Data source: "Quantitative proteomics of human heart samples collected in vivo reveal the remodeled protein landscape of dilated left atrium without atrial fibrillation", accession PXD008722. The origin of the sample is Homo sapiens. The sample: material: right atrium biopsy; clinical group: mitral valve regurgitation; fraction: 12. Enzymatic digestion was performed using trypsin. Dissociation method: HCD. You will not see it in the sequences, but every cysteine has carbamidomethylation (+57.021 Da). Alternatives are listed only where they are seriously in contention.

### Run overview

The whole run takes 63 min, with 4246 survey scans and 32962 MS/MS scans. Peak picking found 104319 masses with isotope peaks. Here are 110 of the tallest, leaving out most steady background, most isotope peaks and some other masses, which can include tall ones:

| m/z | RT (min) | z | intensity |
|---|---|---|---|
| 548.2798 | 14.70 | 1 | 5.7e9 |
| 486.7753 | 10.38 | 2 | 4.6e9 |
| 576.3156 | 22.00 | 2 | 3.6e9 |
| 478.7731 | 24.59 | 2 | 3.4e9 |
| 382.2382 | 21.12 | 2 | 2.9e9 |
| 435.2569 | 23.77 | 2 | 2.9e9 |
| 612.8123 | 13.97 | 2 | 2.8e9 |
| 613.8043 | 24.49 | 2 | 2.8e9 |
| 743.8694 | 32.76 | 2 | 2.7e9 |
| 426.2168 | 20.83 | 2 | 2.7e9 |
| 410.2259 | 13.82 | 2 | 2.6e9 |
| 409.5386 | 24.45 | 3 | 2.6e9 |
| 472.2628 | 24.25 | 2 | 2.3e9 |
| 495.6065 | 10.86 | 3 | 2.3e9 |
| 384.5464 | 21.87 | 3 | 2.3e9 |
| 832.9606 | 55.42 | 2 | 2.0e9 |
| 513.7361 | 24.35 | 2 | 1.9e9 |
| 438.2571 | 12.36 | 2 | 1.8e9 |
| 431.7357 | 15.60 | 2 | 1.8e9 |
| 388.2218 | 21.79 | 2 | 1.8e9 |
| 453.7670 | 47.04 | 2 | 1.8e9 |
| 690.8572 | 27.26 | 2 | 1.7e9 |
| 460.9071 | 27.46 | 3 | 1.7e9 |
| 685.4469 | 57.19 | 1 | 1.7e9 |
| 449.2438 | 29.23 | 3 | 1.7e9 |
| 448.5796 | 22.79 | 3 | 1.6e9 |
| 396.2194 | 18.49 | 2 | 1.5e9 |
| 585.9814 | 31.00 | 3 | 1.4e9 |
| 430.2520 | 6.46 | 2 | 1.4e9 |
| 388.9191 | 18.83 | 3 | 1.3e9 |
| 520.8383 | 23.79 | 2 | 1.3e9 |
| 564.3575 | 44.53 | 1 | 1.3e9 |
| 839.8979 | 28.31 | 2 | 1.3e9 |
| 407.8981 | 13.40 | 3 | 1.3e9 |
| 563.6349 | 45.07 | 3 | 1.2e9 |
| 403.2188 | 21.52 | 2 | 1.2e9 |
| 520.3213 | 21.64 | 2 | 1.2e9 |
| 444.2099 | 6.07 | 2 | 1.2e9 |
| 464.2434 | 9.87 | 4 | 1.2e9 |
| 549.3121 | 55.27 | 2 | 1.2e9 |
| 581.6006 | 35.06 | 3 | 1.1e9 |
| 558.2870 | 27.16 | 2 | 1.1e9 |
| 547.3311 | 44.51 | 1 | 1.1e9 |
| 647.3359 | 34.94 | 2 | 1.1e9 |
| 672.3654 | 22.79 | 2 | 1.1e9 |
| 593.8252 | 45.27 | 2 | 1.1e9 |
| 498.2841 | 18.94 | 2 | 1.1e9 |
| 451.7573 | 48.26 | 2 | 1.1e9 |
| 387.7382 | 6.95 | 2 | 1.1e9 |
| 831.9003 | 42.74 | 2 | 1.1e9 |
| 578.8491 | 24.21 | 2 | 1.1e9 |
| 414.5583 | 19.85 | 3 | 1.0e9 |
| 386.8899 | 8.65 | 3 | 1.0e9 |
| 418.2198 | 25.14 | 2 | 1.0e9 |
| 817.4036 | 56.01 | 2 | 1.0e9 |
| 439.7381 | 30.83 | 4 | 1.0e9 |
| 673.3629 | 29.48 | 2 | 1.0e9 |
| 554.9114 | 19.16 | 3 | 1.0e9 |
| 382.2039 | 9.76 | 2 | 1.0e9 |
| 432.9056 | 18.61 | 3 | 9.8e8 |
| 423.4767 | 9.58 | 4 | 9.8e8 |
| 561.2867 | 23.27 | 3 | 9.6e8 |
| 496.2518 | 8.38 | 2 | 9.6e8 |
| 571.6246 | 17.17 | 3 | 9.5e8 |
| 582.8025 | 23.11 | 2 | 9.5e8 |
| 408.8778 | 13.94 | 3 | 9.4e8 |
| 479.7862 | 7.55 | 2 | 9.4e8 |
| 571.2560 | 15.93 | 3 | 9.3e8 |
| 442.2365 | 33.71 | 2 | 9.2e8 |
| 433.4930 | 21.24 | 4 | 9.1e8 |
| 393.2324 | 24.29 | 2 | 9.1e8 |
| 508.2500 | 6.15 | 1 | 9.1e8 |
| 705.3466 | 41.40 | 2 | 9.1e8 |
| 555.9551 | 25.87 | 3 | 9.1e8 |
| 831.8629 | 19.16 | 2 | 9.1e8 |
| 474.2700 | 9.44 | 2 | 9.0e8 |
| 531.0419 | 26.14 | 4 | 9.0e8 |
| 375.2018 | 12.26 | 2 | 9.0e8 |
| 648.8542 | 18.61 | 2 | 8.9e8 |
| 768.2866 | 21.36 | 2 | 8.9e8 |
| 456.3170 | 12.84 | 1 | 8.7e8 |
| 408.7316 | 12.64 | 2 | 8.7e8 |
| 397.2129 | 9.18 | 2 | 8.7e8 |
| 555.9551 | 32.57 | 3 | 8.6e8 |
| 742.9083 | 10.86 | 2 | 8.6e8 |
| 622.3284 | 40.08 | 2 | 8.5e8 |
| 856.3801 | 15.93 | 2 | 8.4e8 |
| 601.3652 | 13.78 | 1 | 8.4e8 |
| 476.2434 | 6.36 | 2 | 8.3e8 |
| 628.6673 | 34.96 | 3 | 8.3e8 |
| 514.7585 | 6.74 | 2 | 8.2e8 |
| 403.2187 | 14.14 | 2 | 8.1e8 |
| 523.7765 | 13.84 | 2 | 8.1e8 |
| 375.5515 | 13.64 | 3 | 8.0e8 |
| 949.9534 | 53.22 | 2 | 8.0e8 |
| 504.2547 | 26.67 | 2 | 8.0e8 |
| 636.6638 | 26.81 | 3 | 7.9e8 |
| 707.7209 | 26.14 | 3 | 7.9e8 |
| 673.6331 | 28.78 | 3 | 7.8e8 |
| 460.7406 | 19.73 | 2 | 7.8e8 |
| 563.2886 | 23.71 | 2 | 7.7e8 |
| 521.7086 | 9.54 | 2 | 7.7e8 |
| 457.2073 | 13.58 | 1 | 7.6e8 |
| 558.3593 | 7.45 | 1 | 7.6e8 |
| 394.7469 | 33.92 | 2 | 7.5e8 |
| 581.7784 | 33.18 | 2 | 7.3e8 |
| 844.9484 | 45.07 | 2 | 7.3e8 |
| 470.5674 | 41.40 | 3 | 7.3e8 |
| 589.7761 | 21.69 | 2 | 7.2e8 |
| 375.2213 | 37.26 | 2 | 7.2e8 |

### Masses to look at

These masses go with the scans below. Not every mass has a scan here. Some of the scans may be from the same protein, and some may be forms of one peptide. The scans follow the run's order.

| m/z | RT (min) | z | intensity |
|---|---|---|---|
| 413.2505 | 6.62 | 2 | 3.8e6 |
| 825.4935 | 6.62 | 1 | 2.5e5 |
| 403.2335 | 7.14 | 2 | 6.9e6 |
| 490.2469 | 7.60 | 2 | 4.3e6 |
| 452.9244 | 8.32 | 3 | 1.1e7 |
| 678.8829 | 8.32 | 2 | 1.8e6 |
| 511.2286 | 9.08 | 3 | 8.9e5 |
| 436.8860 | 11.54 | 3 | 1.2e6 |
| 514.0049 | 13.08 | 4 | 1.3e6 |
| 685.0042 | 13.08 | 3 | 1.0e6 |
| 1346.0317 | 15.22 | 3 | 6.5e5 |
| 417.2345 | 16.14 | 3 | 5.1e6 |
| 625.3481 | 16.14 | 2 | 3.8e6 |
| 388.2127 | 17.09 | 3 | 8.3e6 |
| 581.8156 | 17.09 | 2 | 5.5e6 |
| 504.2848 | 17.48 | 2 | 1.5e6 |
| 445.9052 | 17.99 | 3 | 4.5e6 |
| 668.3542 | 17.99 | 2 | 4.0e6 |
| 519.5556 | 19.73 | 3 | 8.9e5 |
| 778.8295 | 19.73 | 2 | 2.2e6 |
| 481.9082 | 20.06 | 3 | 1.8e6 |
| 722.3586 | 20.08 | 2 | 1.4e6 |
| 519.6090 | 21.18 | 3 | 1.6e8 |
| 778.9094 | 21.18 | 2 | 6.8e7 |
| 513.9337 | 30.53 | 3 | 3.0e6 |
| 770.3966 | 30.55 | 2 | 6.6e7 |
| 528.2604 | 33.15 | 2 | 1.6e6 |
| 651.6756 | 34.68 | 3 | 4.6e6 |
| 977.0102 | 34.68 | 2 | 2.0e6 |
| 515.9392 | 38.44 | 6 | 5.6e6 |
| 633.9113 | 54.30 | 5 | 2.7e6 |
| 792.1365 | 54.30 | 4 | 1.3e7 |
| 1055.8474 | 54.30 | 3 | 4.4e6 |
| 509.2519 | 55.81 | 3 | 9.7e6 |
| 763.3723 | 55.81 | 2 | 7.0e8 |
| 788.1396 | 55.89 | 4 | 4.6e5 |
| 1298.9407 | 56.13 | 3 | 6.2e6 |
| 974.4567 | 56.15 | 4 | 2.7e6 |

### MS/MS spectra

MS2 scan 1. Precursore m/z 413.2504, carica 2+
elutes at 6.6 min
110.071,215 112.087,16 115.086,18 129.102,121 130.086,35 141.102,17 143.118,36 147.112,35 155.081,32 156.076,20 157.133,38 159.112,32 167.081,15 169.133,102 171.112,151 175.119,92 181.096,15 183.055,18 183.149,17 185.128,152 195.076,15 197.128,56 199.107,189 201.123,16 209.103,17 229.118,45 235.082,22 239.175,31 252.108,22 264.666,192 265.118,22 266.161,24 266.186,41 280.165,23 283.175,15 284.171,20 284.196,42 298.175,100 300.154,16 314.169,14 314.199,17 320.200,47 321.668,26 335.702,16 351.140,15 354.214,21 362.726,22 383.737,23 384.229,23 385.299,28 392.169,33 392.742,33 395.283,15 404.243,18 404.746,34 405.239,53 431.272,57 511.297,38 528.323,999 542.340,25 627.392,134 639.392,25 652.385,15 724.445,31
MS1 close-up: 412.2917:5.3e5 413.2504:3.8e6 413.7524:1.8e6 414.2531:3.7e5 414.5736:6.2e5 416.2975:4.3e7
Ion assignments: 528.323 (y5) | 264.666 (y5(2+)) | 199.107 (b2) | 171.112 (a2) | 627.392 (y6) | 169.133 (int(PV-CO)) | 298.175 (b3) | 175.119 (y1) | 431.272 (y4) | 197.128 (int(PV)) | 511.297 (y5-NH3) | 155.081 (int(PG)) | 724.445 (y7) | 280.165 (b3-H2O) | 362.726 (y7(2+)) | 354.214 (y7-NH3(2+)) | 404.243 (parent-H2O(2+)) | 314.199 (y6(2+)) | 112.087 (imm R-NH3) | 181.096 (b2-H2O) | 283.175 (int(PGK))
First choice: TPVPGKAR
ID confidence: very high, 99%

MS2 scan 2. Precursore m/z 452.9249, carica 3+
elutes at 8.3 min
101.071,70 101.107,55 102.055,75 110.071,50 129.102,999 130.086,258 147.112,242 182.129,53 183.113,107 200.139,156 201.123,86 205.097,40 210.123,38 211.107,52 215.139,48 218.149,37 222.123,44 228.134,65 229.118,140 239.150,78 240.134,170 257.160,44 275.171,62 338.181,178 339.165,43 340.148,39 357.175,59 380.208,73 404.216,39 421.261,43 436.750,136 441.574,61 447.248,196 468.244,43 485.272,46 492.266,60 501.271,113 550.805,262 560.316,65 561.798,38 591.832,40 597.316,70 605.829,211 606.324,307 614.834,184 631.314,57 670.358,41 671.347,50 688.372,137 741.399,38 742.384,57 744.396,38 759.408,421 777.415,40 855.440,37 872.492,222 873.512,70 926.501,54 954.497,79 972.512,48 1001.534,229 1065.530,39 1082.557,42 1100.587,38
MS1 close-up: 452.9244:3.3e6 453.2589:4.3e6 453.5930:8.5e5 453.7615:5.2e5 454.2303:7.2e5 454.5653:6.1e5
Ion assignments: 129.102 (y1-H2O) | 759.408 (y7) | 606.324 (y11-NH3(2+)) | 550.805 (y10(2+)) | 130.086 (y1-NH3) | 147.112 (y1) | 1001.534 (y9) | 872.492 (y8) | 605.829 (b11(2+)) | 447.248 (parent-NH3(3+)) | 614.834 (y11(2+)) | 240.134 (b2-NH3) | 200.139 (y2-H2O) | 229.118 (int(VE)) | 688.372 (y6) | 436.750 (y8(2+)) | 501.271 (y9(2+)) | 201.123 (y2-NH3) | 239.150 (b2-H2O) | 102.055 (imm E) | 380.208 (y7(2+)) | 597.316 (b11-NH3(2+)) | 101.071 (imm Q) | 228.134 (int(QV)) | 560.316 (y5) | 275.171 (y3) | 492.266 (y9-H2O(2+)) | 357.175 (int(QVE)) | 742.384 (y7-NH3) | 101.107 (a1) | 211.107 (int(VE-H2O)) | 671.347 (y6-NH3) | 485.272 (b4) | 257.160 (b2) | 339.165 (int(QVE-H2O)) | 468.244 (b4-NH3) | 670.358 (y6-H2O) | 404.216 (y4) | 561.798 (b10-NH3(2+)) | 741.399 (y7-H2O) | 218.149 (y2)
First choice: KQVEIAQREGAK
ID confidence: very high, 99%

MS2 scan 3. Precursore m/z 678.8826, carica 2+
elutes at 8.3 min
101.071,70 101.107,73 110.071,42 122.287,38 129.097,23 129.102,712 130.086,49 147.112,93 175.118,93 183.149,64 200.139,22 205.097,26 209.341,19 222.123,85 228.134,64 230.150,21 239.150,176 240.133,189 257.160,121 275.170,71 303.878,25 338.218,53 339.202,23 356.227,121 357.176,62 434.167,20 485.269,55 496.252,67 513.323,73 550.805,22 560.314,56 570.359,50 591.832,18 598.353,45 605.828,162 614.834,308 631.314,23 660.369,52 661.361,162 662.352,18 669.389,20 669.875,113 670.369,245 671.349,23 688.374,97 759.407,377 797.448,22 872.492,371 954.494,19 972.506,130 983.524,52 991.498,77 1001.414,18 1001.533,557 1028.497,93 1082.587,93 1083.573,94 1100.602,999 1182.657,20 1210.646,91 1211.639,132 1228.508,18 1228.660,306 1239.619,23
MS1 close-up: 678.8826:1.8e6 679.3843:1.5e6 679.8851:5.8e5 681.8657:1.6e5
Same neutral mass as scan 2, at another charge and at about the same time. Shared peaks include that scan's y3, y5, y6, y7, y8, y9, y10(2+) and y11(2+).
Ion assignments: 1100.602 (y10) | 129.102 (y1-H2O) | 1001.533 (y9) | 759.407 (y7) | 872.492 (y8) | 614.834 (y11(2+)) | 1228.660 (y11) | 670.369 (parent-NH3(2+)) | 240.133 (b2-NH3) | 239.150 (b2-H2O) | 605.828 (b11(2+)) | 1211.639 (y11-NH3) | 356.227 (b3) | 257.160 (b2) | 669.875 (parent-H2O(2+)) | 688.374 (y6) | 1083.573 (y10-NH3) | 1082.587 (b9) | 147.112 (y1) | 1210.646 (b11) | 101.107 (a1) | 275.170 (y3) | 101.071 (imm Q) | 228.134 (int(QV)) | 357.176 (int(QVE)) | 560.314 (y5) | 485.269 (b4) | 338.218 (b3-H2O) | 983.524 (y9-H2O) | 570.359 (a5) | 130.086 (y1-NH3) | 598.353 (b5) | 339.202 (b3-NH3) | 671.349 (y6-NH3) | 200.139 (y2-H2O) | 550.805 (y10(2+)) | 797.448 (b7) | 669.389 (b6) | 1182.657 (a11)
First choice: KQVEIAQREGAK
ID confidence: very high, 99%

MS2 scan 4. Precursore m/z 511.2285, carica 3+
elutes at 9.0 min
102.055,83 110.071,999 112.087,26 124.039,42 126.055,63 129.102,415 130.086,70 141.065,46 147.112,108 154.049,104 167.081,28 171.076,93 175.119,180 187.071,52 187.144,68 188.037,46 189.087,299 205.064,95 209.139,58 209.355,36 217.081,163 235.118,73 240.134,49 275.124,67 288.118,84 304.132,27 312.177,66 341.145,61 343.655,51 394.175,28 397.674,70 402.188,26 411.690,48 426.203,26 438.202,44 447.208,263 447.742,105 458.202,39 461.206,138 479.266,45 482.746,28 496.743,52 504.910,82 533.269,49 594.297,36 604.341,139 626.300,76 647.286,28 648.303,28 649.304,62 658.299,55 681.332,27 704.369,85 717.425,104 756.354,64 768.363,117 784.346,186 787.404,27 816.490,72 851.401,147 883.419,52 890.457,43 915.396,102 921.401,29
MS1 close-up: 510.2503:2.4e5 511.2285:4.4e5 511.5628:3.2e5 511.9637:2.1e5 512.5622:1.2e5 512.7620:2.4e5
Ion assignments: 189.087 (a2) | 175.119 (y1) | 217.081 (b2) | 851.401 (y8-CH4SO) | 768.363 (y7) | 915.396 (y8) | 704.369 (y7-CH4SO) | 102.055 (imm E) | 626.300 (y12-CH4SO(2+)) | 658.299 (y12(2+)) | 458.202 (y8(2+)) | 594.297 (y5) | 681.332 (y6) | 426.203 (y8-CH4SO(2+)) | 112.087 (imm R-NH3)
First choice: SEGETIM[Oxidation]SSSM[Oxidation]GKR
ID confidence: high, 90%

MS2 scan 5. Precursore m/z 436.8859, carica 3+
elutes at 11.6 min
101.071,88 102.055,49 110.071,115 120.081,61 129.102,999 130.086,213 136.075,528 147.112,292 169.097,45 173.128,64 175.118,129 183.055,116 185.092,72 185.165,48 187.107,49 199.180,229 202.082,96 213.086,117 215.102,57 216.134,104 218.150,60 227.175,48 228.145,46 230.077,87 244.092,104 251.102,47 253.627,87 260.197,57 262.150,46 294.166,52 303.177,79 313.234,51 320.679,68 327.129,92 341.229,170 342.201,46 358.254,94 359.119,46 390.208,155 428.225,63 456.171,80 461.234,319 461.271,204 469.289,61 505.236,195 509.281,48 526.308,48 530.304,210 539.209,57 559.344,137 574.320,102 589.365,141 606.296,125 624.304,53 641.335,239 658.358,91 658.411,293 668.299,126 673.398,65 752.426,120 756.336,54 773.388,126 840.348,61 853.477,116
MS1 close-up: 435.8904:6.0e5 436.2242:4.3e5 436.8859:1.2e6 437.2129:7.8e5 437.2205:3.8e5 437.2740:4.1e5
Ion assignments: 129.102 (y1-H2O) | 136.075 (imm Y) | 147.112 (y1) | 130.086 (y1-NH3) | 461.271 (y4) | 589.365 (y5) | 606.296 (y10(2+)) | 752.426 (y6) | 213.086 (b2) | 853.477 (y7) | 327.129 (b3) | 456.171 (b4) | 185.092 (a2) | 260.197 (y2) | 539.209 (b5-H2O) | 102.055 (imm E) | 359.119 (int(DNE))
First choice: PDNETYKSNLK
ID confidence: very high, 99%

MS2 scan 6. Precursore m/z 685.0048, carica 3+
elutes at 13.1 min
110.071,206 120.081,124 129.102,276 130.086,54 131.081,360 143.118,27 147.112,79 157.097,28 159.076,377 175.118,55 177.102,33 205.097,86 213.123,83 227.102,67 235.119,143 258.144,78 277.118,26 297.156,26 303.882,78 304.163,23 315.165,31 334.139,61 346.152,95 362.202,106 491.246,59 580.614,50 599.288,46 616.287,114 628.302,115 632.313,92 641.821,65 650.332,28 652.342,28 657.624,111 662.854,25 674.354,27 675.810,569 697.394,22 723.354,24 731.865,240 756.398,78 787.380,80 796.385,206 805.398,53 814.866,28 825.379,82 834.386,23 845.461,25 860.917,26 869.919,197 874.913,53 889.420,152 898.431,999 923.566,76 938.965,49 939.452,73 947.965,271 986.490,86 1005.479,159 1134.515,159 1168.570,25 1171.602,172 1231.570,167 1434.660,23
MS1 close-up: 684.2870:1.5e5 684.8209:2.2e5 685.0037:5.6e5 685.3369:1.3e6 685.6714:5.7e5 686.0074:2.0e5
Ion assignments: 898.431 (y15(2+)) | 159.076 (b2) | 131.081 (a2) | 129.102 (y1-H2O) | 947.965 (y16(2+)) | 731.865 (y12(2+)) | 796.385 (y13(2+)) | 110.071 (imm H) | 869.919 (y14(2+)) | 1171.602 (y10) | 889.420 (y15-H2O(2+)) | 120.081 (imm F) | 628.302 (y5) | 362.202 (y3) | 632.313 (y16(3+)) | 205.097 (int(GF)) | 986.490 (y8) | 787.380 (y13-H2O(2+)) | 147.112 (y1) | 756.398 (y6) | 258.144 (b3) | 939.452 (y16-NH3(2+)) | 641.821 (y11-NH3(2+)) | 334.139 (int(GFE)) | 491.246 (y4) | 130.086 (y1-NH3) | 938.965 (y16-H2O(2+)) | 599.288 (y15(3+)) | 177.102 (int(GF-CO)) | 315.165 (b4) | 650.332 (y11(2+)) | 157.097 (int(VG)) | 297.156 (b4-H2O) | 277.118 (int(FE)) | 860.917 (y14-H2O(2+)) | 1168.570 (b11) | 723.354 (y12-NH3(2+)) | 304.163 (int(VGF))
First choice: SAVGFEYQGKTEKHESQK
ID confidence: very high, 99%
Likely co-fragmented peptide: HPEAEMAQNSVR/2 at m/z 684.82, with 175.118 (y1) | 235.119 (b2) | 674.354 (y6) | 805.398 (y7) | 1005.479 (y9) | 1134.515 (y10) | 1231.570 (y11)

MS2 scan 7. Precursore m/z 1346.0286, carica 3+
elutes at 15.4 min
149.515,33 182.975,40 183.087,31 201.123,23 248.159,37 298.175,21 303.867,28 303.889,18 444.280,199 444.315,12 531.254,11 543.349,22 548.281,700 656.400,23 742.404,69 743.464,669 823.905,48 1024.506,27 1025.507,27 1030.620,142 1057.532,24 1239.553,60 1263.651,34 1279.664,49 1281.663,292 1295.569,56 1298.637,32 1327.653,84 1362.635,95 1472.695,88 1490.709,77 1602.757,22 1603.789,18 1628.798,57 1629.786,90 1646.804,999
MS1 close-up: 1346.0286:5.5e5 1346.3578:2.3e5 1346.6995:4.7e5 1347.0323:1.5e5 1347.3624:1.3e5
Ion assignments: none
First choice: unknown

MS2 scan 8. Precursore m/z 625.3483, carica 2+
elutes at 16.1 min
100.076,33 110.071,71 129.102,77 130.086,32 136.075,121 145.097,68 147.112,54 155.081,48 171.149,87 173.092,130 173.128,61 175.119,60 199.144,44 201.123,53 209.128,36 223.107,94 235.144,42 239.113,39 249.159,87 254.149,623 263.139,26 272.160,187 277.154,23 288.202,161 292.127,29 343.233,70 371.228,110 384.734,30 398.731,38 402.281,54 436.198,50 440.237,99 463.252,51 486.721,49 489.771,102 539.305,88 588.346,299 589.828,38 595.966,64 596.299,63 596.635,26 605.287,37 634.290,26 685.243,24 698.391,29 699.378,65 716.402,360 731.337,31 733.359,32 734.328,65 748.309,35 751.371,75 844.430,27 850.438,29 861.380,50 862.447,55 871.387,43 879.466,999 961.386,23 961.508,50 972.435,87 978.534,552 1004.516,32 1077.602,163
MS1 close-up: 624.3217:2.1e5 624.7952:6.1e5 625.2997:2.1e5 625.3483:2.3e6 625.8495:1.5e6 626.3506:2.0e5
Ion assignments: 879.466 (y7) | 254.149 (b3-H2O) | 978.534 (y8) | 716.402 (y6) | 588.346 (y5) | 272.160 (b3) | 1077.602 (y9) | 173.092 (b2) | 136.075 (imm Y) | 371.228 (b4) | 489.771 (y8(2+)) | 440.237 (y7(2+)) | 539.305 (y9(2+)) | 171.149 (int(VV-CO)) | 129.102 (y1-H2O) | 343.233 (a4) | 145.097 (a2) | 699.378 (y6-NH3) | 173.128 (int(TV-CO)) | 862.447 (y7-NH3) | 147.112 (y1) | 402.281 (y3) | 201.123 (int(TV)) | 463.252 (int(TVVY)) | 961.508 (y8-NH3) | 155.081 (b2-H2O) | 199.144 (int(VV)) | 235.144 (int(VY-CO)) | 589.828 (y10(2+)) | 1004.516 (b9) | 130.086 (y1-NH3) | 698.391 (y6-H2O) | 292.127 (int(YQ)) | 263.139 (int(VY))
First choice: ATVVYQGERVK
ID confidence: very high, 99%

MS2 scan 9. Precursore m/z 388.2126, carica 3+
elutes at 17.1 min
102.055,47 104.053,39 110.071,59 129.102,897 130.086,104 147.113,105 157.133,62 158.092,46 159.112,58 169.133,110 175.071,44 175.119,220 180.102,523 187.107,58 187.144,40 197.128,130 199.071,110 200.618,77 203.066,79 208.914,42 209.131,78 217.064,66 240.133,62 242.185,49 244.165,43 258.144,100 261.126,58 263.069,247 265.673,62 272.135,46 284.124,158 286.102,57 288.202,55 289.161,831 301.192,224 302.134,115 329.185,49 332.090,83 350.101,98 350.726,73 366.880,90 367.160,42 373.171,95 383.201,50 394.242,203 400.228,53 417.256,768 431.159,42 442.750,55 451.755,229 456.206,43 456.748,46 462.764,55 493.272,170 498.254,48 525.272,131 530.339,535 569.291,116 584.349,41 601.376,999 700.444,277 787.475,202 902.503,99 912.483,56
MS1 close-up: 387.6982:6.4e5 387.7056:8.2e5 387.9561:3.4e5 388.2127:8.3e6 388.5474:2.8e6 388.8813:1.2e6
Ion assignments: 601.376 (y6) | 289.161 (y3) | 417.256 (y4) | 530.339 (y5) | 700.444 (y7) | 263.069 (int(M[Oxidation]D)) | 451.755 (y9(2+)) | 301.192 (y6(2+)) | 175.119 (y1) | 394.242 (y8(2+)) | 787.475 (y8) | 493.272 (y10-CH4SO(2+)) | 284.124 (int(DSV-H2O)) | 525.272 (y10(2+)) | 197.128 (b2-CH4SO) | 569.291 (b6-CH4SO) | 302.134 (int(DSV)) | 258.144 (int(SVA)) | 902.503 (y9) | 350.101 (int(M[Oxidation]DS)) | 373.171 (int(DSVA)) | 366.880 (parent-CH4SO(3+)) | 332.090 (int(M[Oxidation]DS-H2O)) | 203.066 (int(DS)) | 209.131 (y4(2+)) | 200.618 (y4-NH3(2+)) | 350.726 (y7(2+)) | 265.673 (y5(2+)) | 240.133 (int(SVA-H2O)) | 159.112 (int(SV-CO)) | 261.126 (b2) | 187.107 (int(SV)) | 442.750 (y9-H2O(2+)) | 400.228 (y4-NH3) | 242.185 (int(LK)) | 498.254 (b5-CH4SO) | 272.135 (y3-NH3) | 158.092 (y1-NH3) | 175.071 (int(DS-CO)) | 584.349 (y6-NH3) | 104.053 (imm M)
First choice: LM[Oxidation]DSVALKGGR
ID confidence: very high, 99%

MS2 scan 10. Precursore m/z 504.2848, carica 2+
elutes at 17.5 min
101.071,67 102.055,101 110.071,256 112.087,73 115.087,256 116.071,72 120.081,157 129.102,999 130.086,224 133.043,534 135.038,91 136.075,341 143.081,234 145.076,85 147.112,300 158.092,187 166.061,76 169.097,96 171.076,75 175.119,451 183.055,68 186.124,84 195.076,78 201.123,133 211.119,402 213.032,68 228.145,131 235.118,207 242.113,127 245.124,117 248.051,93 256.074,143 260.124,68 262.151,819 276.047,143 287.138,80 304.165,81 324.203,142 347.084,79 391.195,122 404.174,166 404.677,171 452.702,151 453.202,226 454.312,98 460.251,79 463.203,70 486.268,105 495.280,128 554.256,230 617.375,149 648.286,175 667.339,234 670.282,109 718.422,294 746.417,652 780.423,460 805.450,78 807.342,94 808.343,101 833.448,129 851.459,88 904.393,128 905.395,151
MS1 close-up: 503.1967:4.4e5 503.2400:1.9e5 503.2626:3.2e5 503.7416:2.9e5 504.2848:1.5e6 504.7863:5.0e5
Ion assignments: 262.151 (y2) | 746.417 (b6) | 780.423 (y6) | 175.119 (y1) | 211.119 (b2-NH3) | 136.075 (imm Y) | 718.422 (a6) | 667.339 (y5) | 554.256 (y4) | 158.092 (y1-NH3) | 617.375 (b5) | 324.203 (b3-NH3) | 228.145 (b2) | 833.448 (b7) | 495.280 (parent-H2O(2+)) | 391.195 (y3) | 245.124 (y2-NH3) | 102.055 (imm E) | 454.312 (b4) | 460.251 (y7-NH3(2+)) | 805.450 (a7) | 112.087 (imm R-NH3)
First choice: ARLLYESR
ID confidence: very high, 99%

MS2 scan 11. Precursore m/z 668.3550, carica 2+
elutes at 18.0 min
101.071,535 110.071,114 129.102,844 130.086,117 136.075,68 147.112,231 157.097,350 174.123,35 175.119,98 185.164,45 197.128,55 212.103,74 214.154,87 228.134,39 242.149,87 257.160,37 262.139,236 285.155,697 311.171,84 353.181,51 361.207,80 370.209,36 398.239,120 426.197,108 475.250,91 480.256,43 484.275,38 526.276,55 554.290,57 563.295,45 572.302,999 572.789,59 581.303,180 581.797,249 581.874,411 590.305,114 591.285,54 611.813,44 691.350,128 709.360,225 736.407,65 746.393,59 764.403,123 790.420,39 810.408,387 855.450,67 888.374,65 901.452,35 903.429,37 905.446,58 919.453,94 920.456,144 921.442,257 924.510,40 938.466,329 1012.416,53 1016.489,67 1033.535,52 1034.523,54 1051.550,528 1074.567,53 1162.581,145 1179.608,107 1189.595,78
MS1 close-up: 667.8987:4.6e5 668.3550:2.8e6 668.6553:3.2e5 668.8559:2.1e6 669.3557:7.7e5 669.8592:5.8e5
Ion assignments: 572.302 (y5) | 129.102 (a2) | 285.155 (b3) | 101.071 (imm Q) | 1051.550 (y9) | 810.408 (y7) | 157.097 (b2) | 938.466 (y8) | 921.442 (y8-NH3) | 581.797 (y10-NH3(2+)) | 262.139 (y2) | 147.112 (y1) | 709.360 (y6) | 581.303 (y10-H2O(2+)) | 1162.581 (y10-NH3) | 920.456 (y8-H2O) | 691.350 (y6-H2O) | 764.403 (b7) | 398.239 (b4) | 130.086 (y1-NH3) | 110.071 (imm H) | 590.305 (y10(2+)) | 426.197 (int(PNVD)) | 1179.608 (y10) | 475.250 (y4) | 242.149 (int(QL)) | 214.154 (int(QL-CO)) | 311.171 (int(PNV)) | 361.207 (y3) | 1189.595 (b11) | 212.103 (int(PN)) | 736.407 (a7) | 746.393 (b7-H2O) | 554.290 (y5-H2O) | 526.276 (y9(2+)) | 1034.523 (y9-NH3) | 1074.567 (b10) | 1033.535 (y9-H2O) | 480.256 (int(LQTH)) | 228.134 (int(VQ)) | 257.160 (a3) | 370.209 (int(QLQ))
First choice: GVQLQTHPNVDK
ID confidence: very high, 99%

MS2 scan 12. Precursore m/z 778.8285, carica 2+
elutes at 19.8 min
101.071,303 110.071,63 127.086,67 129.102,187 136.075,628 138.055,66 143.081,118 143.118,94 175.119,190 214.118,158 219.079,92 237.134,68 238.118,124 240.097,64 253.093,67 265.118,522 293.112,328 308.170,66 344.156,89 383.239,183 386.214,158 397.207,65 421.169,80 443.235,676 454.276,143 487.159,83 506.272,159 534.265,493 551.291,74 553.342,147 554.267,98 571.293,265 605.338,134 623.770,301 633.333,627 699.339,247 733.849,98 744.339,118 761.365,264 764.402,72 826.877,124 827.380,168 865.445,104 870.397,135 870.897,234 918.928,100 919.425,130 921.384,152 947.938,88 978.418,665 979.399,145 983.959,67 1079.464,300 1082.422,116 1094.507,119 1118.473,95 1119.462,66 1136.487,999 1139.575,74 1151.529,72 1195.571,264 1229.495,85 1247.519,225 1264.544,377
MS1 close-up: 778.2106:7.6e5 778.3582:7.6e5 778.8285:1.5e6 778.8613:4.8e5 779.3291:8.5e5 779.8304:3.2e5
Ion assignments: 1136.487 (y10) | 443.235 (y4) | 978.418 (y8) | 136.075 (imm Y) | 265.118 (a2) | 1264.544 (y11) | 293.112 (b2) | 101.071 (imm Q) | 623.770 (y11-H2O(2+)) | 1079.464 (y9) | 571.293 (y5) | 761.365 (y6) | 1247.519 (y11-NH3) | 175.119 (y1) | 386.214 (y3) | 744.339 (y6-NH3) | 554.267 (y5-NH3) | 1118.473 (y10-H2O) | 344.156 (int(QGTG)) | 421.169 (b3) | 1119.462 (y10-NH3)
First choice: YEQGTGCW[Trp->Kynurenin]QGPNR
ID confidence: high, 90%

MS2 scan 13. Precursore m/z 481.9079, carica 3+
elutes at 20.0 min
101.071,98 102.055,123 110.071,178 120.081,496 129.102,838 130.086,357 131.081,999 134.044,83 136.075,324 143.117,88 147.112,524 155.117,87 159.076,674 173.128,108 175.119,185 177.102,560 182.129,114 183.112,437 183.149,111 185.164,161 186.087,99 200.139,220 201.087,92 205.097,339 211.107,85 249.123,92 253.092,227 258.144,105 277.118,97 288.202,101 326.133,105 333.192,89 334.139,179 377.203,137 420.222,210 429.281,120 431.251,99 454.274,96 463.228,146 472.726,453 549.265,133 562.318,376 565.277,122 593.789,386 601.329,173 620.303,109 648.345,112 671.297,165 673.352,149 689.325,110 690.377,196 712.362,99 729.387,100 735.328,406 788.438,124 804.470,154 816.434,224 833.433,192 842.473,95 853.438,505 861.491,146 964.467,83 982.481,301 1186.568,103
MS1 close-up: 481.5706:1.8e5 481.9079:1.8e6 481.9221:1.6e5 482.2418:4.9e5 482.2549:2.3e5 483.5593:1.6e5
Compared with scan 6, the neutral mass is about 609.29 Da lighter. The peaks in common include scan 6's b2, b3 and y1. Shifted by that mass, divided by the ion's charge: scan 6's y8 to 377.203 (y3 here), y10 to 562.318 (y5 here), y14(2+) to 565.277 (y9(2+) here), y15(2+) to 593.789 (y10(2+) here).
Ion assignments: 131.081 (a2) | 129.102 (y1-H2O) | 159.076 (b2) | 177.102 (int(GF-CO)) | 147.112 (y1) | 853.438 (y7) | 120.081 (imm F) | 593.789 (y10(2+)) | 562.318 (y5) | 130.086 (y1-NH3) | 205.097 (int(GF)) | 136.075 (imm Y) | 982.481 (y8) | 690.377 (y6) | 334.139 (int(GFE)) | 673.352 (y6-NH3) | 377.203 (y3) | 102.055 (imm E) | 565.277 (y9(2+)) | 258.144 (b3) | 1186.568 (y10) | 186.087 (int(QG)) | 101.071 (imm Q) | 277.118 (int(FE)) | 249.123 (int(FE-CO)) | 964.467 (y8-H2O)
First choice: SAVGFEYQGKTEK
ID confidence: very high, 99%
Likely co-fragmented peptide: QVDAESWK/2 at m/z 481.73, with 333.192 (y2) | 420.222 (y3) | 549.265 (y4) | 620.303 (y5) | 735.328 (y6)

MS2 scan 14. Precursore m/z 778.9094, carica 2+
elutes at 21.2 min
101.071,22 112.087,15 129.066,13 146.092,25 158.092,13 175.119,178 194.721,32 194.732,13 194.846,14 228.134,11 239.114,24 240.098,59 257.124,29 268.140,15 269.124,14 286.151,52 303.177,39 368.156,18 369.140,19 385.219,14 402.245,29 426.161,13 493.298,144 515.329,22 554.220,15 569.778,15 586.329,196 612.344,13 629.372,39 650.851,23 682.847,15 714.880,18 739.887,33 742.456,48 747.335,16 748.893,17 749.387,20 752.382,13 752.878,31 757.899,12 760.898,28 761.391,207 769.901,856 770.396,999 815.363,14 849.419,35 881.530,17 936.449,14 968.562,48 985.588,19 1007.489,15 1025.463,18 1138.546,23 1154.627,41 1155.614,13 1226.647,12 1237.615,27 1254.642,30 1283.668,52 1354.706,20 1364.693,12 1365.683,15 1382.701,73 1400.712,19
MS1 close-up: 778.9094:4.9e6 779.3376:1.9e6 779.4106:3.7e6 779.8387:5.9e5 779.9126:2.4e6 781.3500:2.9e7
Ion assignments: 770.396 (parent-NH3(2+)) | 769.901 (parent-H2O(2+)) | 586.329 (y10(2+)) | 175.119 (y1) | 493.298 (y8(2+)) | 1382.701 (b12) | 240.098 (b2-NH3) | 1283.668 (y11-NH3) | 286.151 (y2-NH3) | 968.562 (y8-NH3) | 742.456 (y6) | 1154.627 (y10-NH3) | 303.177 (y2) | 629.372 (y5) | 1254.642 (b11) | 402.245 (y3) | 257.124 (b2) | 1237.615 (b11-NH3) | 239.114 (b2-H2O) | 1138.546 (b10-NH3) | 650.851 (y11(2+)) | 515.329 (y4) | 101.071 (a1) | 1354.706 (a12) | 369.140 (b3-NH3) | 985.588 (y8) | 1025.463 (b9-NH3) | 368.156 (b3-H2O) | 714.880 (y12(2+)) | 881.530 (y7-NH3) | 1365.683 (b12-NH3) | 569.778 (b10-NH3(2+)) | 112.087 (imm R-NH3) | 682.847 (b12-H2O(2+)) | 554.220 (b5-H2O) | 385.219 (y3-NH3) | 815.363 (b7) | 426.161 (b4-NH3) | 612.344 (y5-NH3) | 158.092 (y1-NH3) | 1364.693 (b12-H2O) | 1226.647 (a11) | 228.134 (int(LN))
First choice: QQEGESRLNLVQR
ID confidence: very high, 99%

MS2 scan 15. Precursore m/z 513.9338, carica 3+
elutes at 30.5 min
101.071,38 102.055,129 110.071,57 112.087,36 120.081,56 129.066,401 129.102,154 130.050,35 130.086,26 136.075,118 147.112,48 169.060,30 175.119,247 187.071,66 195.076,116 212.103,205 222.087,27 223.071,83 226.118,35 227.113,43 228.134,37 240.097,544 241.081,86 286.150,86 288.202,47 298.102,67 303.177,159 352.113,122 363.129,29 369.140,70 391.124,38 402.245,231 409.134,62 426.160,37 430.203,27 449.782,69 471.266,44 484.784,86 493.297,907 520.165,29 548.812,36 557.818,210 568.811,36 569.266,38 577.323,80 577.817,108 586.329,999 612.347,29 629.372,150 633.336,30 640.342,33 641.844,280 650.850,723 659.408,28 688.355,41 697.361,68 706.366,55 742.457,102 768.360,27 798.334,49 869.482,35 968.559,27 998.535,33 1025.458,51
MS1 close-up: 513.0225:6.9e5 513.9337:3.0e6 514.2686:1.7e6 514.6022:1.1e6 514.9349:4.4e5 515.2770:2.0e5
Relative to scan 14, the neutral mass is about 17.02 Da lighter. Recurring here: that scan's y1, y2, y3, y5, y6, y8(2+), y10(2+) and y11(2+). Shifted by that mass: that scan's b2 to 240.097, b7 to 798.334.
Ion assignments: 586.329 (y10(2+)) | 493.297 (y8(2+)) | 650.850 (y11(2+)) | 240.097 (b2) | 641.844 (y11-H2O(2+)) | 175.119 (y1) | 402.245 (y3) | 557.818 (y9(2+)) | 212.103 (a2) | 303.177 (y2) | 629.372 (y5) | 102.055 (imm E) | 352.113 (b3-NH3) | 577.817 (y10-NH3(2+)) | 742.457 (y6) | 286.150 (y2-NH3) | 484.784 (y8-NH3(2+)) | 223.071 (b2-NH3) | 577.323 (y10-H2O(2+)) | 369.140 (b3) | 449.782 (y7(2+)) | 187.071 (int(EG)) | 409.134 (b4-NH3) | 706.366 (y12-NH3(2+)) | 1025.458 (b9) | 798.334 (b7) | 471.266 (int(SRLN)) | 101.071 (imm Q) | 228.134 (int(LN)) | 426.160 (b4) | 112.087 (imm R-NH3) | 548.812 (y9-H2O(2+)) | 169.060 (int(EG-H2O)) | 612.347 (y5-NH3) | 222.087 (b2-H2O) | 968.559 (y8-NH3) | 430.203 (int(GESR))
First choice: [Gln->pyro-Glu]-QQEGESRLNLVQR
ID confidence: very high, 99%

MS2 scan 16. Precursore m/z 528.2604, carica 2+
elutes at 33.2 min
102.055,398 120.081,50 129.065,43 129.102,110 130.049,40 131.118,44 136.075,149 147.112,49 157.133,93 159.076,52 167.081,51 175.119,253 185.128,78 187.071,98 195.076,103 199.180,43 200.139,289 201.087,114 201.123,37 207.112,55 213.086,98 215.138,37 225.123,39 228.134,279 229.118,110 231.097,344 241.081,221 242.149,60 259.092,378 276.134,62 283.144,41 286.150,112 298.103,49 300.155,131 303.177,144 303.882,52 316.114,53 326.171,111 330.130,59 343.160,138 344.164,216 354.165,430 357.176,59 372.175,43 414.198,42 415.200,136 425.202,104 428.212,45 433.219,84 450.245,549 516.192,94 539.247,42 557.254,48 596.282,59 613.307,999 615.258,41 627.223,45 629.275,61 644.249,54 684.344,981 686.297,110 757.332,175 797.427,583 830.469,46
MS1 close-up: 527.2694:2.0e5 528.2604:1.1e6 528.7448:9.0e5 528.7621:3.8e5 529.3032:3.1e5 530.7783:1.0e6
Ion assignments: 613.307 (y4) | 684.344 (y5) | 797.427 (y6) | 450.245 (y3) | 354.165 (b3-H2O) | 102.055 (a1) | 259.092 (b2) | 231.097 (a2) | 175.119 (y1) | 241.081 (b2-H2O) | 136.075 (imm Y) | 303.177 (y2) | 286.150 (y2-NH3) | 425.202 (b4-H2O) | 157.133 (int(LA-CO)) | 433.219 (y3-NH3) | 185.128 (int(LA)) | 276.134 (int(FQ)) | 596.282 (y4-NH3) | 120.081 (imm F) | 372.175 (b3)
First choice: EELAYFQR
ID confidence: very high, 99%

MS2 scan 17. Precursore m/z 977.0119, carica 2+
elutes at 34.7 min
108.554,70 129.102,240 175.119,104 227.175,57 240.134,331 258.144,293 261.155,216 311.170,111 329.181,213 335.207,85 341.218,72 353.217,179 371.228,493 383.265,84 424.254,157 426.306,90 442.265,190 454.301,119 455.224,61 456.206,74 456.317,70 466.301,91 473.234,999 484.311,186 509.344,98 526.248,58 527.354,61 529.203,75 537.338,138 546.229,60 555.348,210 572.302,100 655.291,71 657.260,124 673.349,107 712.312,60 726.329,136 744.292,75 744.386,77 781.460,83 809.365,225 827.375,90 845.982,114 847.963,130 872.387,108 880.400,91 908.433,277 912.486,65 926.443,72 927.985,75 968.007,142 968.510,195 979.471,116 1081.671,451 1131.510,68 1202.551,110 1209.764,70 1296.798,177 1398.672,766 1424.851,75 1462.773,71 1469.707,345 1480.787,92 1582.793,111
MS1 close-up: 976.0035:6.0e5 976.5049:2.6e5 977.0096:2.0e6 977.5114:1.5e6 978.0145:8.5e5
Ion assignments: 473.234 (y4) | 1398.672 (y13) | 371.228 (b3) | 1469.707 (y14) | 240.134 (b2-H2O) | 258.144 (b2) | 129.102 (y1-H2O) | 261.155 (y2) | 555.348 (b5) | 968.510 (parent-H2O(2+) isotope) | 484.311 (b4) | 353.217 (b3-H2O) | 968.007 (parent-H2O(2+)) | 537.338 (b5-H2O) | 1582.793 (y15) | 1202.551 (y11) | 673.349 (y6) | 572.302 (y5) | 1480.787 (b14) | 466.301 (b4-H2O) | 426.306 (int(KLIA)) | 744.386 (y7) | 456.206 (y4-NH3) | 655.291 (int(PVAEEE)) | 1462.773 (b14-H2O) | 456.317 (a4) | 1131.510 (y10) | 912.486 (y17(2+)) | 527.354 (a5) | 455.224 (y4-H2O) | 526.248 (int(PVAEE)) | 227.175 (int(LI))
First choice: EKLIAPVAEEEATVPN[Deamidated]NK
ID confidence: high, 90%
Alternatives: EKLIAPVAEEEATVPNN[Deamidated]K - very low, 5%
These differ only in where the modification sits.

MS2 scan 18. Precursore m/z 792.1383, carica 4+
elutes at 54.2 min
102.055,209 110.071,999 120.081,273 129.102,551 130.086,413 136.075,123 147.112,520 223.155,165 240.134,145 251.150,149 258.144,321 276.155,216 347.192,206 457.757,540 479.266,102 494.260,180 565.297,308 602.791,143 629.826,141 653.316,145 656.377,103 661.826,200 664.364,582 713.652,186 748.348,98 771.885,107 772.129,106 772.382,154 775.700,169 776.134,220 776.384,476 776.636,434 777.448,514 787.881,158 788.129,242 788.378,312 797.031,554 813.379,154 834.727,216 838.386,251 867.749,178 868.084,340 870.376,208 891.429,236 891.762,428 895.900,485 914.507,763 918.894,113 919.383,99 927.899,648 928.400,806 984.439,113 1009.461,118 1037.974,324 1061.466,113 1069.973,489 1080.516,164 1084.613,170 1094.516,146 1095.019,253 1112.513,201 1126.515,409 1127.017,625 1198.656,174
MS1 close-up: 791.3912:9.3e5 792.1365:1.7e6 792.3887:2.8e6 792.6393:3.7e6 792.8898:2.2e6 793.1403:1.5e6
Ion assignments: 110.071 (imm H) | 928.400 (b14(2+) isotope) | 914.507 (y8) | 927.899 (b14(2+)) | 1127.017 (b18(2+) isotope) | 664.364 (y6) | 797.031 (b19(3+)) | 129.102 (y1-H2O) | 457.757 (y8(2+)) | 147.112 (y1) | 777.448 (y7) | 1069.973 (b17(2+)) | 776.384 (parent-CH4SO(4+) isotope) | 776.636 (parent-CH4SO(4+) 2nd isotope) | 891.762 (b22(3+) isotope) | 130.086 (y1-NH3) | 1126.515 (b18(2+)) | 868.084 (b21(3+) isotope) | 258.144 (y2-H2O) | 788.378 (parent-NH3(4+) 2nd isotope) | 565.297 (y5) | 120.081 (imm F) | 788.129 (parent-NH3(4+) isotope) | 891.429 (b22(3+)) | 776.134 (parent-CH4SO(4+)) | 276.155 (y2) | 834.727 (b20(3+)) | 102.055 (imm E) | 347.192 (y3) | 713.652 (b17(3+)) | 494.260 (y4) | 867.749 (b21(3+)) | 1198.656 (y11) | 1084.613 (y10) | 223.155 (int(IH-CO)) | 787.881 (parent-NH3(4+)) | 251.150 (int(IH)) | 653.316 (b10(2+)) | 602.791 (b9(2+)) | 984.439 (b15(2+)) | 1061.466 (b17-NH3(2+)) | 918.894 (b14-H2O(2+)) | 656.377 (y12(2+)) | 919.383 (b14-NH3(2+)) | 748.348 (b11(2+))
First choice: RLRPEEM[Oxidation]FETW[Trp->Kynurenin]EDDLNGIHIVAFAEK
ID confidence: high, 90%

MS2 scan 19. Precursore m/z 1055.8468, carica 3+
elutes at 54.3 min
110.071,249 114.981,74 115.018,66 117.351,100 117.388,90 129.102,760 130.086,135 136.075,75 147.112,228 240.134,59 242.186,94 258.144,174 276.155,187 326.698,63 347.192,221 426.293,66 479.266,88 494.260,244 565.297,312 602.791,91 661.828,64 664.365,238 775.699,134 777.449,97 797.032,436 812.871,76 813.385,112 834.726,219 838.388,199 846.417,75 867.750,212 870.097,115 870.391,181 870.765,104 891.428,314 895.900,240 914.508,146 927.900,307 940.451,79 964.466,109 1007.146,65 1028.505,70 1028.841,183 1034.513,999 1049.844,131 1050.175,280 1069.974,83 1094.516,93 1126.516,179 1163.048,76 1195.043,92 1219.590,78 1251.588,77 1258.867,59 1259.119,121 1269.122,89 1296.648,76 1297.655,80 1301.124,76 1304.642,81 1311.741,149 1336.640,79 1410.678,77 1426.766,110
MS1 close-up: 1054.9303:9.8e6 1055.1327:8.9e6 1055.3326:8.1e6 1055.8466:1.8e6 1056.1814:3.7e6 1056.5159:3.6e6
The same neutral mass as scan 18, at another charge and at about the same time. The peaks in common include that scan's y1, y2, y3, y4, y5, y6, y7 and y8.
Ion assignments: 1034.513 (parent-CH4SO(3+)) | 129.102 (y1-H2O) | 565.297 (y5) | 927.900 (b14(2+)) | 1050.175 (parent-NH3(3+)) | 110.071 (imm H) | 494.260 (y4) | 664.365 (y6) | 147.112 (y1) | 347.192 (y3) | 276.155 (y2) | 870.391 (b13(2+)) | 1126.516 (b18(2+)) | 258.144 (y2-H2O) | 1311.741 (y12) | 914.508 (y8) | 130.086 (y1-NH3) | 1049.844 (parent-H2O(3+)) | 1426.766 (y13) | 777.449 (y7) | 1195.043 (b19(2+)) | 602.791 (b9(2+)) | 1069.974 (b17(2+)) | 1336.640 (b22(2+)) | 1251.588 (b20(2+)) | 1301.124 (b21(2+)) | 812.871 (b12(2+)) | 426.293 (b3) | 326.698 (b5(2+))
First choice: RLRPEEM[Oxidation]FETW[Trp->Kynurenin]EDDLNGIHIVAFAEK
ID confidence: high, 85%
Alternatives: other - very low, 15%

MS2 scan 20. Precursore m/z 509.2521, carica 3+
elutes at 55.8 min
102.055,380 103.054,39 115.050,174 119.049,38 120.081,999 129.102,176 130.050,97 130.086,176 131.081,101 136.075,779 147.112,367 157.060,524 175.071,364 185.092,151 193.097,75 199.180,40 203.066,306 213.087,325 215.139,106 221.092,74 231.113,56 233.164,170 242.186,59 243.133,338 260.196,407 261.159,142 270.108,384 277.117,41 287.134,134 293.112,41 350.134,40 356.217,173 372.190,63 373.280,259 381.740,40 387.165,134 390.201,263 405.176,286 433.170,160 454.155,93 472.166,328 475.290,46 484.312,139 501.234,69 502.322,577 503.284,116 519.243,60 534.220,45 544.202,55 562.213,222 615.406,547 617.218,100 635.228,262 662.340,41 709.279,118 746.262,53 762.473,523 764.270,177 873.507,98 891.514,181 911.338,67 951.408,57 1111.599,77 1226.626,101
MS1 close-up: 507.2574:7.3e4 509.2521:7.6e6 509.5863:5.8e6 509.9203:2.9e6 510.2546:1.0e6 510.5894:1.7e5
Ion assignments: 120.081 (imm F) | 136.075 (imm Y) | 502.322 (y4) | 615.406 (y5) | 762.473 (y6) | 260.196 (y2) | 270.108 (int(PDG)) | 102.055 (imm E) | 147.112 (y1) | 175.071 (a2) | 243.133 (int(LE)) | 472.166 (b5) | 213.087 (int(DP)) | 203.066 (b2) | 390.201 (int(EFL)) | 635.228 (b6) | 373.280 (y3) | 562.213 (int(PDGYE)) | 891.514 (y7) | 764.270 (b7) | 129.102 (y1-H2O) | 130.086 (y1-NH3) | 356.217 (int(LEI)) | 233.164 (int(FL-CO)) | 433.170 (int(PDGY)) | 185.092 (int(DP-CO)) | 261.159 (int(FL)) | 484.312 (y4-H2O) | 709.279 (int(PDGYEF)) | 503.284 (int(FLEI)) | 215.139 (int(LE-CO)) | 1226.626 (y10) | 617.218 (b6-H2O) | 873.507 (y7-H2O) | 454.155 (b5-H2O) | 1111.599 (y9) | 193.097 (int(GY-CO)) | 221.092 (int(GY)) | 911.338 (b8) | 372.190 (int(EFL-H2O)) | 519.243 (int(EFLE)) | 242.186 (y2-H2O) | 746.262 (b7-H2O) | 662.340 (y11(2+)) | 277.117 (int(EF)) | 293.112 (int(YE)) | 381.740 (y6(2+)) | 350.134 (int(GYE))
First choice: SDPDGYEFLEILK
ID confidence: very high, 99%

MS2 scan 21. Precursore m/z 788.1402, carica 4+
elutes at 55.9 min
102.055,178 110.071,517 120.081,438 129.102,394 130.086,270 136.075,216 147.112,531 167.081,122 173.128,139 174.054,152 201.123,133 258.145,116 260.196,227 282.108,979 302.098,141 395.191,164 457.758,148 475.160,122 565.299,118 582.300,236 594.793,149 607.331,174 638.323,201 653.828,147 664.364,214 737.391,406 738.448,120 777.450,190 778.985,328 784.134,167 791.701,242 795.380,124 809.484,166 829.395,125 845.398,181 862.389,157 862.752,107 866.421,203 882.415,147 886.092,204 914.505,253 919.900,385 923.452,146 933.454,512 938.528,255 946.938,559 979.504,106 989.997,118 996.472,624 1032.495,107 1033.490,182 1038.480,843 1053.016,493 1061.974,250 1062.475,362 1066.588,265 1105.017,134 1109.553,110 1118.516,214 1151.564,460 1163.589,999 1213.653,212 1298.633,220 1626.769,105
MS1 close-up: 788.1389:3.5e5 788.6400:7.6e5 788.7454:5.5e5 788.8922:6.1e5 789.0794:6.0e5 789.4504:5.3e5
Ion assignments: 147.112 (y1) | 110.071 (imm H) | 120.081 (imm F) | 129.102 (y1-H2O) | 919.900 (b14(2+)) | 1062.475 (b17(2+) isotope) | 130.086 (y1-NH3) | 914.505 (y8) | 1061.974 (b17(2+)) | 791.701 (b19(3+)) | 1118.516 (b18(2+)) | 664.364 (y6) | 886.092 (b22(3+)) | 777.450 (y7) | 102.055 (imm E) | 862.389 (b13(2+)) | 594.793 (b9(2+)) | 457.758 (y8(2+)) | 829.395 (b20(3+)) | 565.299 (y5) | 258.145 (y2-H2O)
First choice: RLRPEEMFETW[Trp->Kynurenin]EDDLNGIHIVAFAEK
ID confidence: very low, 35%
Alternatives: other - moderate, 65%

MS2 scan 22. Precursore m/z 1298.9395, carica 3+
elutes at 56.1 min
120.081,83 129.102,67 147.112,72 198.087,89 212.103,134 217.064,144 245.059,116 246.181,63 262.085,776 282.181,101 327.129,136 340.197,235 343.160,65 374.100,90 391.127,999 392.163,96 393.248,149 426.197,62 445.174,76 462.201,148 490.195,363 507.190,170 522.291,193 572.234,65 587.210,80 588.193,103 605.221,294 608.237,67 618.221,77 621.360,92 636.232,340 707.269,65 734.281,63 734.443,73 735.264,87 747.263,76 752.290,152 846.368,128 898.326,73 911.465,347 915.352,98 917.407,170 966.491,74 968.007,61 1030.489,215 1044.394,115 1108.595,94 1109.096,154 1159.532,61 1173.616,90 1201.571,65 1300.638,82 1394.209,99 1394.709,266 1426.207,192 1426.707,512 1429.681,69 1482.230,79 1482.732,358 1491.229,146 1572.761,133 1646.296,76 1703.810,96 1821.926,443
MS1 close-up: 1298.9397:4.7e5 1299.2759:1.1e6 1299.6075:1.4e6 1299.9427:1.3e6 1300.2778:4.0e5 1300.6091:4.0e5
Ion assignments: 391.127 (b3) | 262.085 (b2) | 1426.707 (y24(2+) isotope) | 1821.926 (y15) | 490.195 (b4) | 1482.732 (y12) | 911.465 (y15(2+)) | 636.232 (int(PFM[Oxidation]DE)) | 605.221 (b5) | 1394.709 (y24-CH4SO(2+) isotope) | 340.197 (int(PNK)) | 522.291 (y4) | 1426.207 (y24(2+)) | 507.190 (int(PFM[Oxidation]D)) | 1109.096 (y19(2+) isotope) | 752.290 (b6) | 393.248 (y3) | 462.201 (a4) | 327.129 (b3-CH4SO) | 212.103 (int(PN)) | 245.059 (b2-NH3) | 1044.394 (b8) | 588.193 (b5-NH3) | 282.181 (int(PIA)) | 1394.209 (y24-CH4SO(2+)) | 915.352 (b7) | 392.163 (int(PFM[Oxidation])) | 1108.595 (y19(2+)) | 621.360 (y5) | 374.100 (b3-NH3) | 198.087 (b2-CH4SO) | 735.264 (b6-NH3) | 120.081 (imm F) | 587.210 (b5-H2O) | 734.443 (y6) | 898.326 (b7-NH3) | 147.112 (y1) | 129.102 (y1-H2O) | 343.160 (int(NEV)) | 734.281 (b6-H2O) | 246.181 (y2) | 426.197 (b4-CH4SO) | 968.007 (y16(2+))
First choice: M[Oxidation]NEVDFYEPFM[Oxidation]DEPIAIPNKPYTEEELVEFVK
ID confidence: very high, 99%

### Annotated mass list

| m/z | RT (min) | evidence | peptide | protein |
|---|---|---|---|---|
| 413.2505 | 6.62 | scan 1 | TPVPGKAR | RAP1B (or a close relative) |
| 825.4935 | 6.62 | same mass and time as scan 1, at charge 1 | TPVPGKAR | RAP1B (or a close relative) |
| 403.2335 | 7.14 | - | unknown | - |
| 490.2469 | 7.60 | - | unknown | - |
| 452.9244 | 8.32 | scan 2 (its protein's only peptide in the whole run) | KQVEIAQREGAK | ASS1 (rests on one peptide) |
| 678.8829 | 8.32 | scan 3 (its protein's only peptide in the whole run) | KQVEIAQREGAK | ASS1 (rests on one peptide) |
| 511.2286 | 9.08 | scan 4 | SEGETIM[Oxidation]SSSM[Oxidation]GKR | ARCN1 |
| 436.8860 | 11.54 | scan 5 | PDNETYKSNLK | SGTA |
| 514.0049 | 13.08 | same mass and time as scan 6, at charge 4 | SAVGFEYQGKTEKHESQK | CTTN |
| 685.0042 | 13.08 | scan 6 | SAVGFEYQGKTEKHESQK | CTTN |
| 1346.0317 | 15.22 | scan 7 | unknown | - |
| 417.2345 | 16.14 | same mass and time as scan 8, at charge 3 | ATVVYQGERVK | APOH |
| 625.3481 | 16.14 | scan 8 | ATVVYQGERVK | APOH |
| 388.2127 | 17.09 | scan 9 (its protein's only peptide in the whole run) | LM[Oxidation]DSVALKGGR | CZIB (rests on one peptide) |
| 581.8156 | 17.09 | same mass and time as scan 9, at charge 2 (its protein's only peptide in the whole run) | LM[Oxidation]DSVALKGGR | CZIB (rests on one peptide) |
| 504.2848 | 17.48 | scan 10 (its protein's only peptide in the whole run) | ARLLYESR | SDHAF2 (rests on one peptide) |
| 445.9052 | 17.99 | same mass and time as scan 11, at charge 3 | GVQLQTHPNVDK | ARCN1 |
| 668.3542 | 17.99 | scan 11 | GVQLQTHPNVDK | ARCN1 |
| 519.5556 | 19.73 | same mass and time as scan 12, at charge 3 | YEQGTGCW[Trp->Kynurenin]QGPNR | PRKCSH |
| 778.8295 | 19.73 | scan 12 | YEQGTGCW[Trp->Kynurenin]QGPNR | PRKCSH |
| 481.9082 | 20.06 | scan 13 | SAVGFEYQGKTEK | CTTN |
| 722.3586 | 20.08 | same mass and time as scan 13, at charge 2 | SAVGFEYQGKTEK | CTTN |
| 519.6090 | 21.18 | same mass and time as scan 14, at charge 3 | QQEGESRLNLVQR | LDHB (or a close relative) |
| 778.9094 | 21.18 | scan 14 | QQEGESRLNLVQR | LDHB (or a close relative) |
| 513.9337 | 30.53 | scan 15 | [Gln->pyro-Glu]-QQEGESRLNLVQR | LDHB (or a close relative) |
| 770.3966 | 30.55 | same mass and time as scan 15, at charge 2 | [Gln->pyro-Glu]-QQEGESRLNLVQR | LDHB (or a close relative) |
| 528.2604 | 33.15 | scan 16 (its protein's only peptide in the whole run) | EELAYFQR | RILP (rests on one peptide) |
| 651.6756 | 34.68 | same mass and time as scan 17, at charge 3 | EKLIAPVAEEEATVPN[Deamidated]NK (site uncertain) | LDHB |
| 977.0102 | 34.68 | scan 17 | EKLIAPVAEEEATVPN[Deamidated]NK (site uncertain) | LDHB |
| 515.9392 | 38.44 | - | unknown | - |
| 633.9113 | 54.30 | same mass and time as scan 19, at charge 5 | RLRPEEM[Oxidation]FETW[Trp->Kynurenin]EDDLNGIHIVAFAEK | CASQ2 |
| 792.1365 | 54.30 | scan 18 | RLRPEEM[Oxidation]FETW[Trp->Kynurenin]EDDLNGIHIVAFAEK | CASQ2 |
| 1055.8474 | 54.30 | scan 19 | RLRPEEM[Oxidation]FETW[Trp->Kynurenin]EDDLNGIHIVAFAEK | CASQ2 |
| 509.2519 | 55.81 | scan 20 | SDPDGYEFLEILK | CASQ2 |
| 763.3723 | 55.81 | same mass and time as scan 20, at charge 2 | SDPDGYEFLEILK | CASQ2 |
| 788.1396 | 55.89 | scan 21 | RLRPEEMFETW[Trp->Kynurenin]EDDLNGIHIVAFAEK (only a guess) | CASQ2, if the peptide is right |
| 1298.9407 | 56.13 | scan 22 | M[Oxidation]NEVDFYEPFM[Oxidation]DEPIAIPNKPYTEEELVEFVK | CASQ2 |
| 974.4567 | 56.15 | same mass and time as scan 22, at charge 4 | M[Oxidation]NEVDFYEPFM[Oxidation]DEPIAIPNKPYTEEELVEFVK | CASQ2 |

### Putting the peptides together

- Scans 4 and 11: 2 peptides of Coatomer subunit delta (ARCN1, P48444). These scans cover residues 244-257 and 324-335 of its 511 residues.
- Scans 6 and 13: 2 peptides of Src substrate cortactin (CTTN, Q14247). These scans cover residues 135-147 and 209-226 of its 550 residues.
- Scans 14, 15 and 17: 2 peptides of L-lactate dehydrogenase B chain (LDHB, P07195). These scans cover residues 6-23 and 101-113 of its 334 residues. 1 of the peptides could also come from a close relative.
- Scans 18, 19, 20 and 22: 3 peptides of Calsequestrin-2 (CASQ2, O14958). These scans cover residues 211-242 and 251-289 of its 399 residues. Scan 21 may belong here too.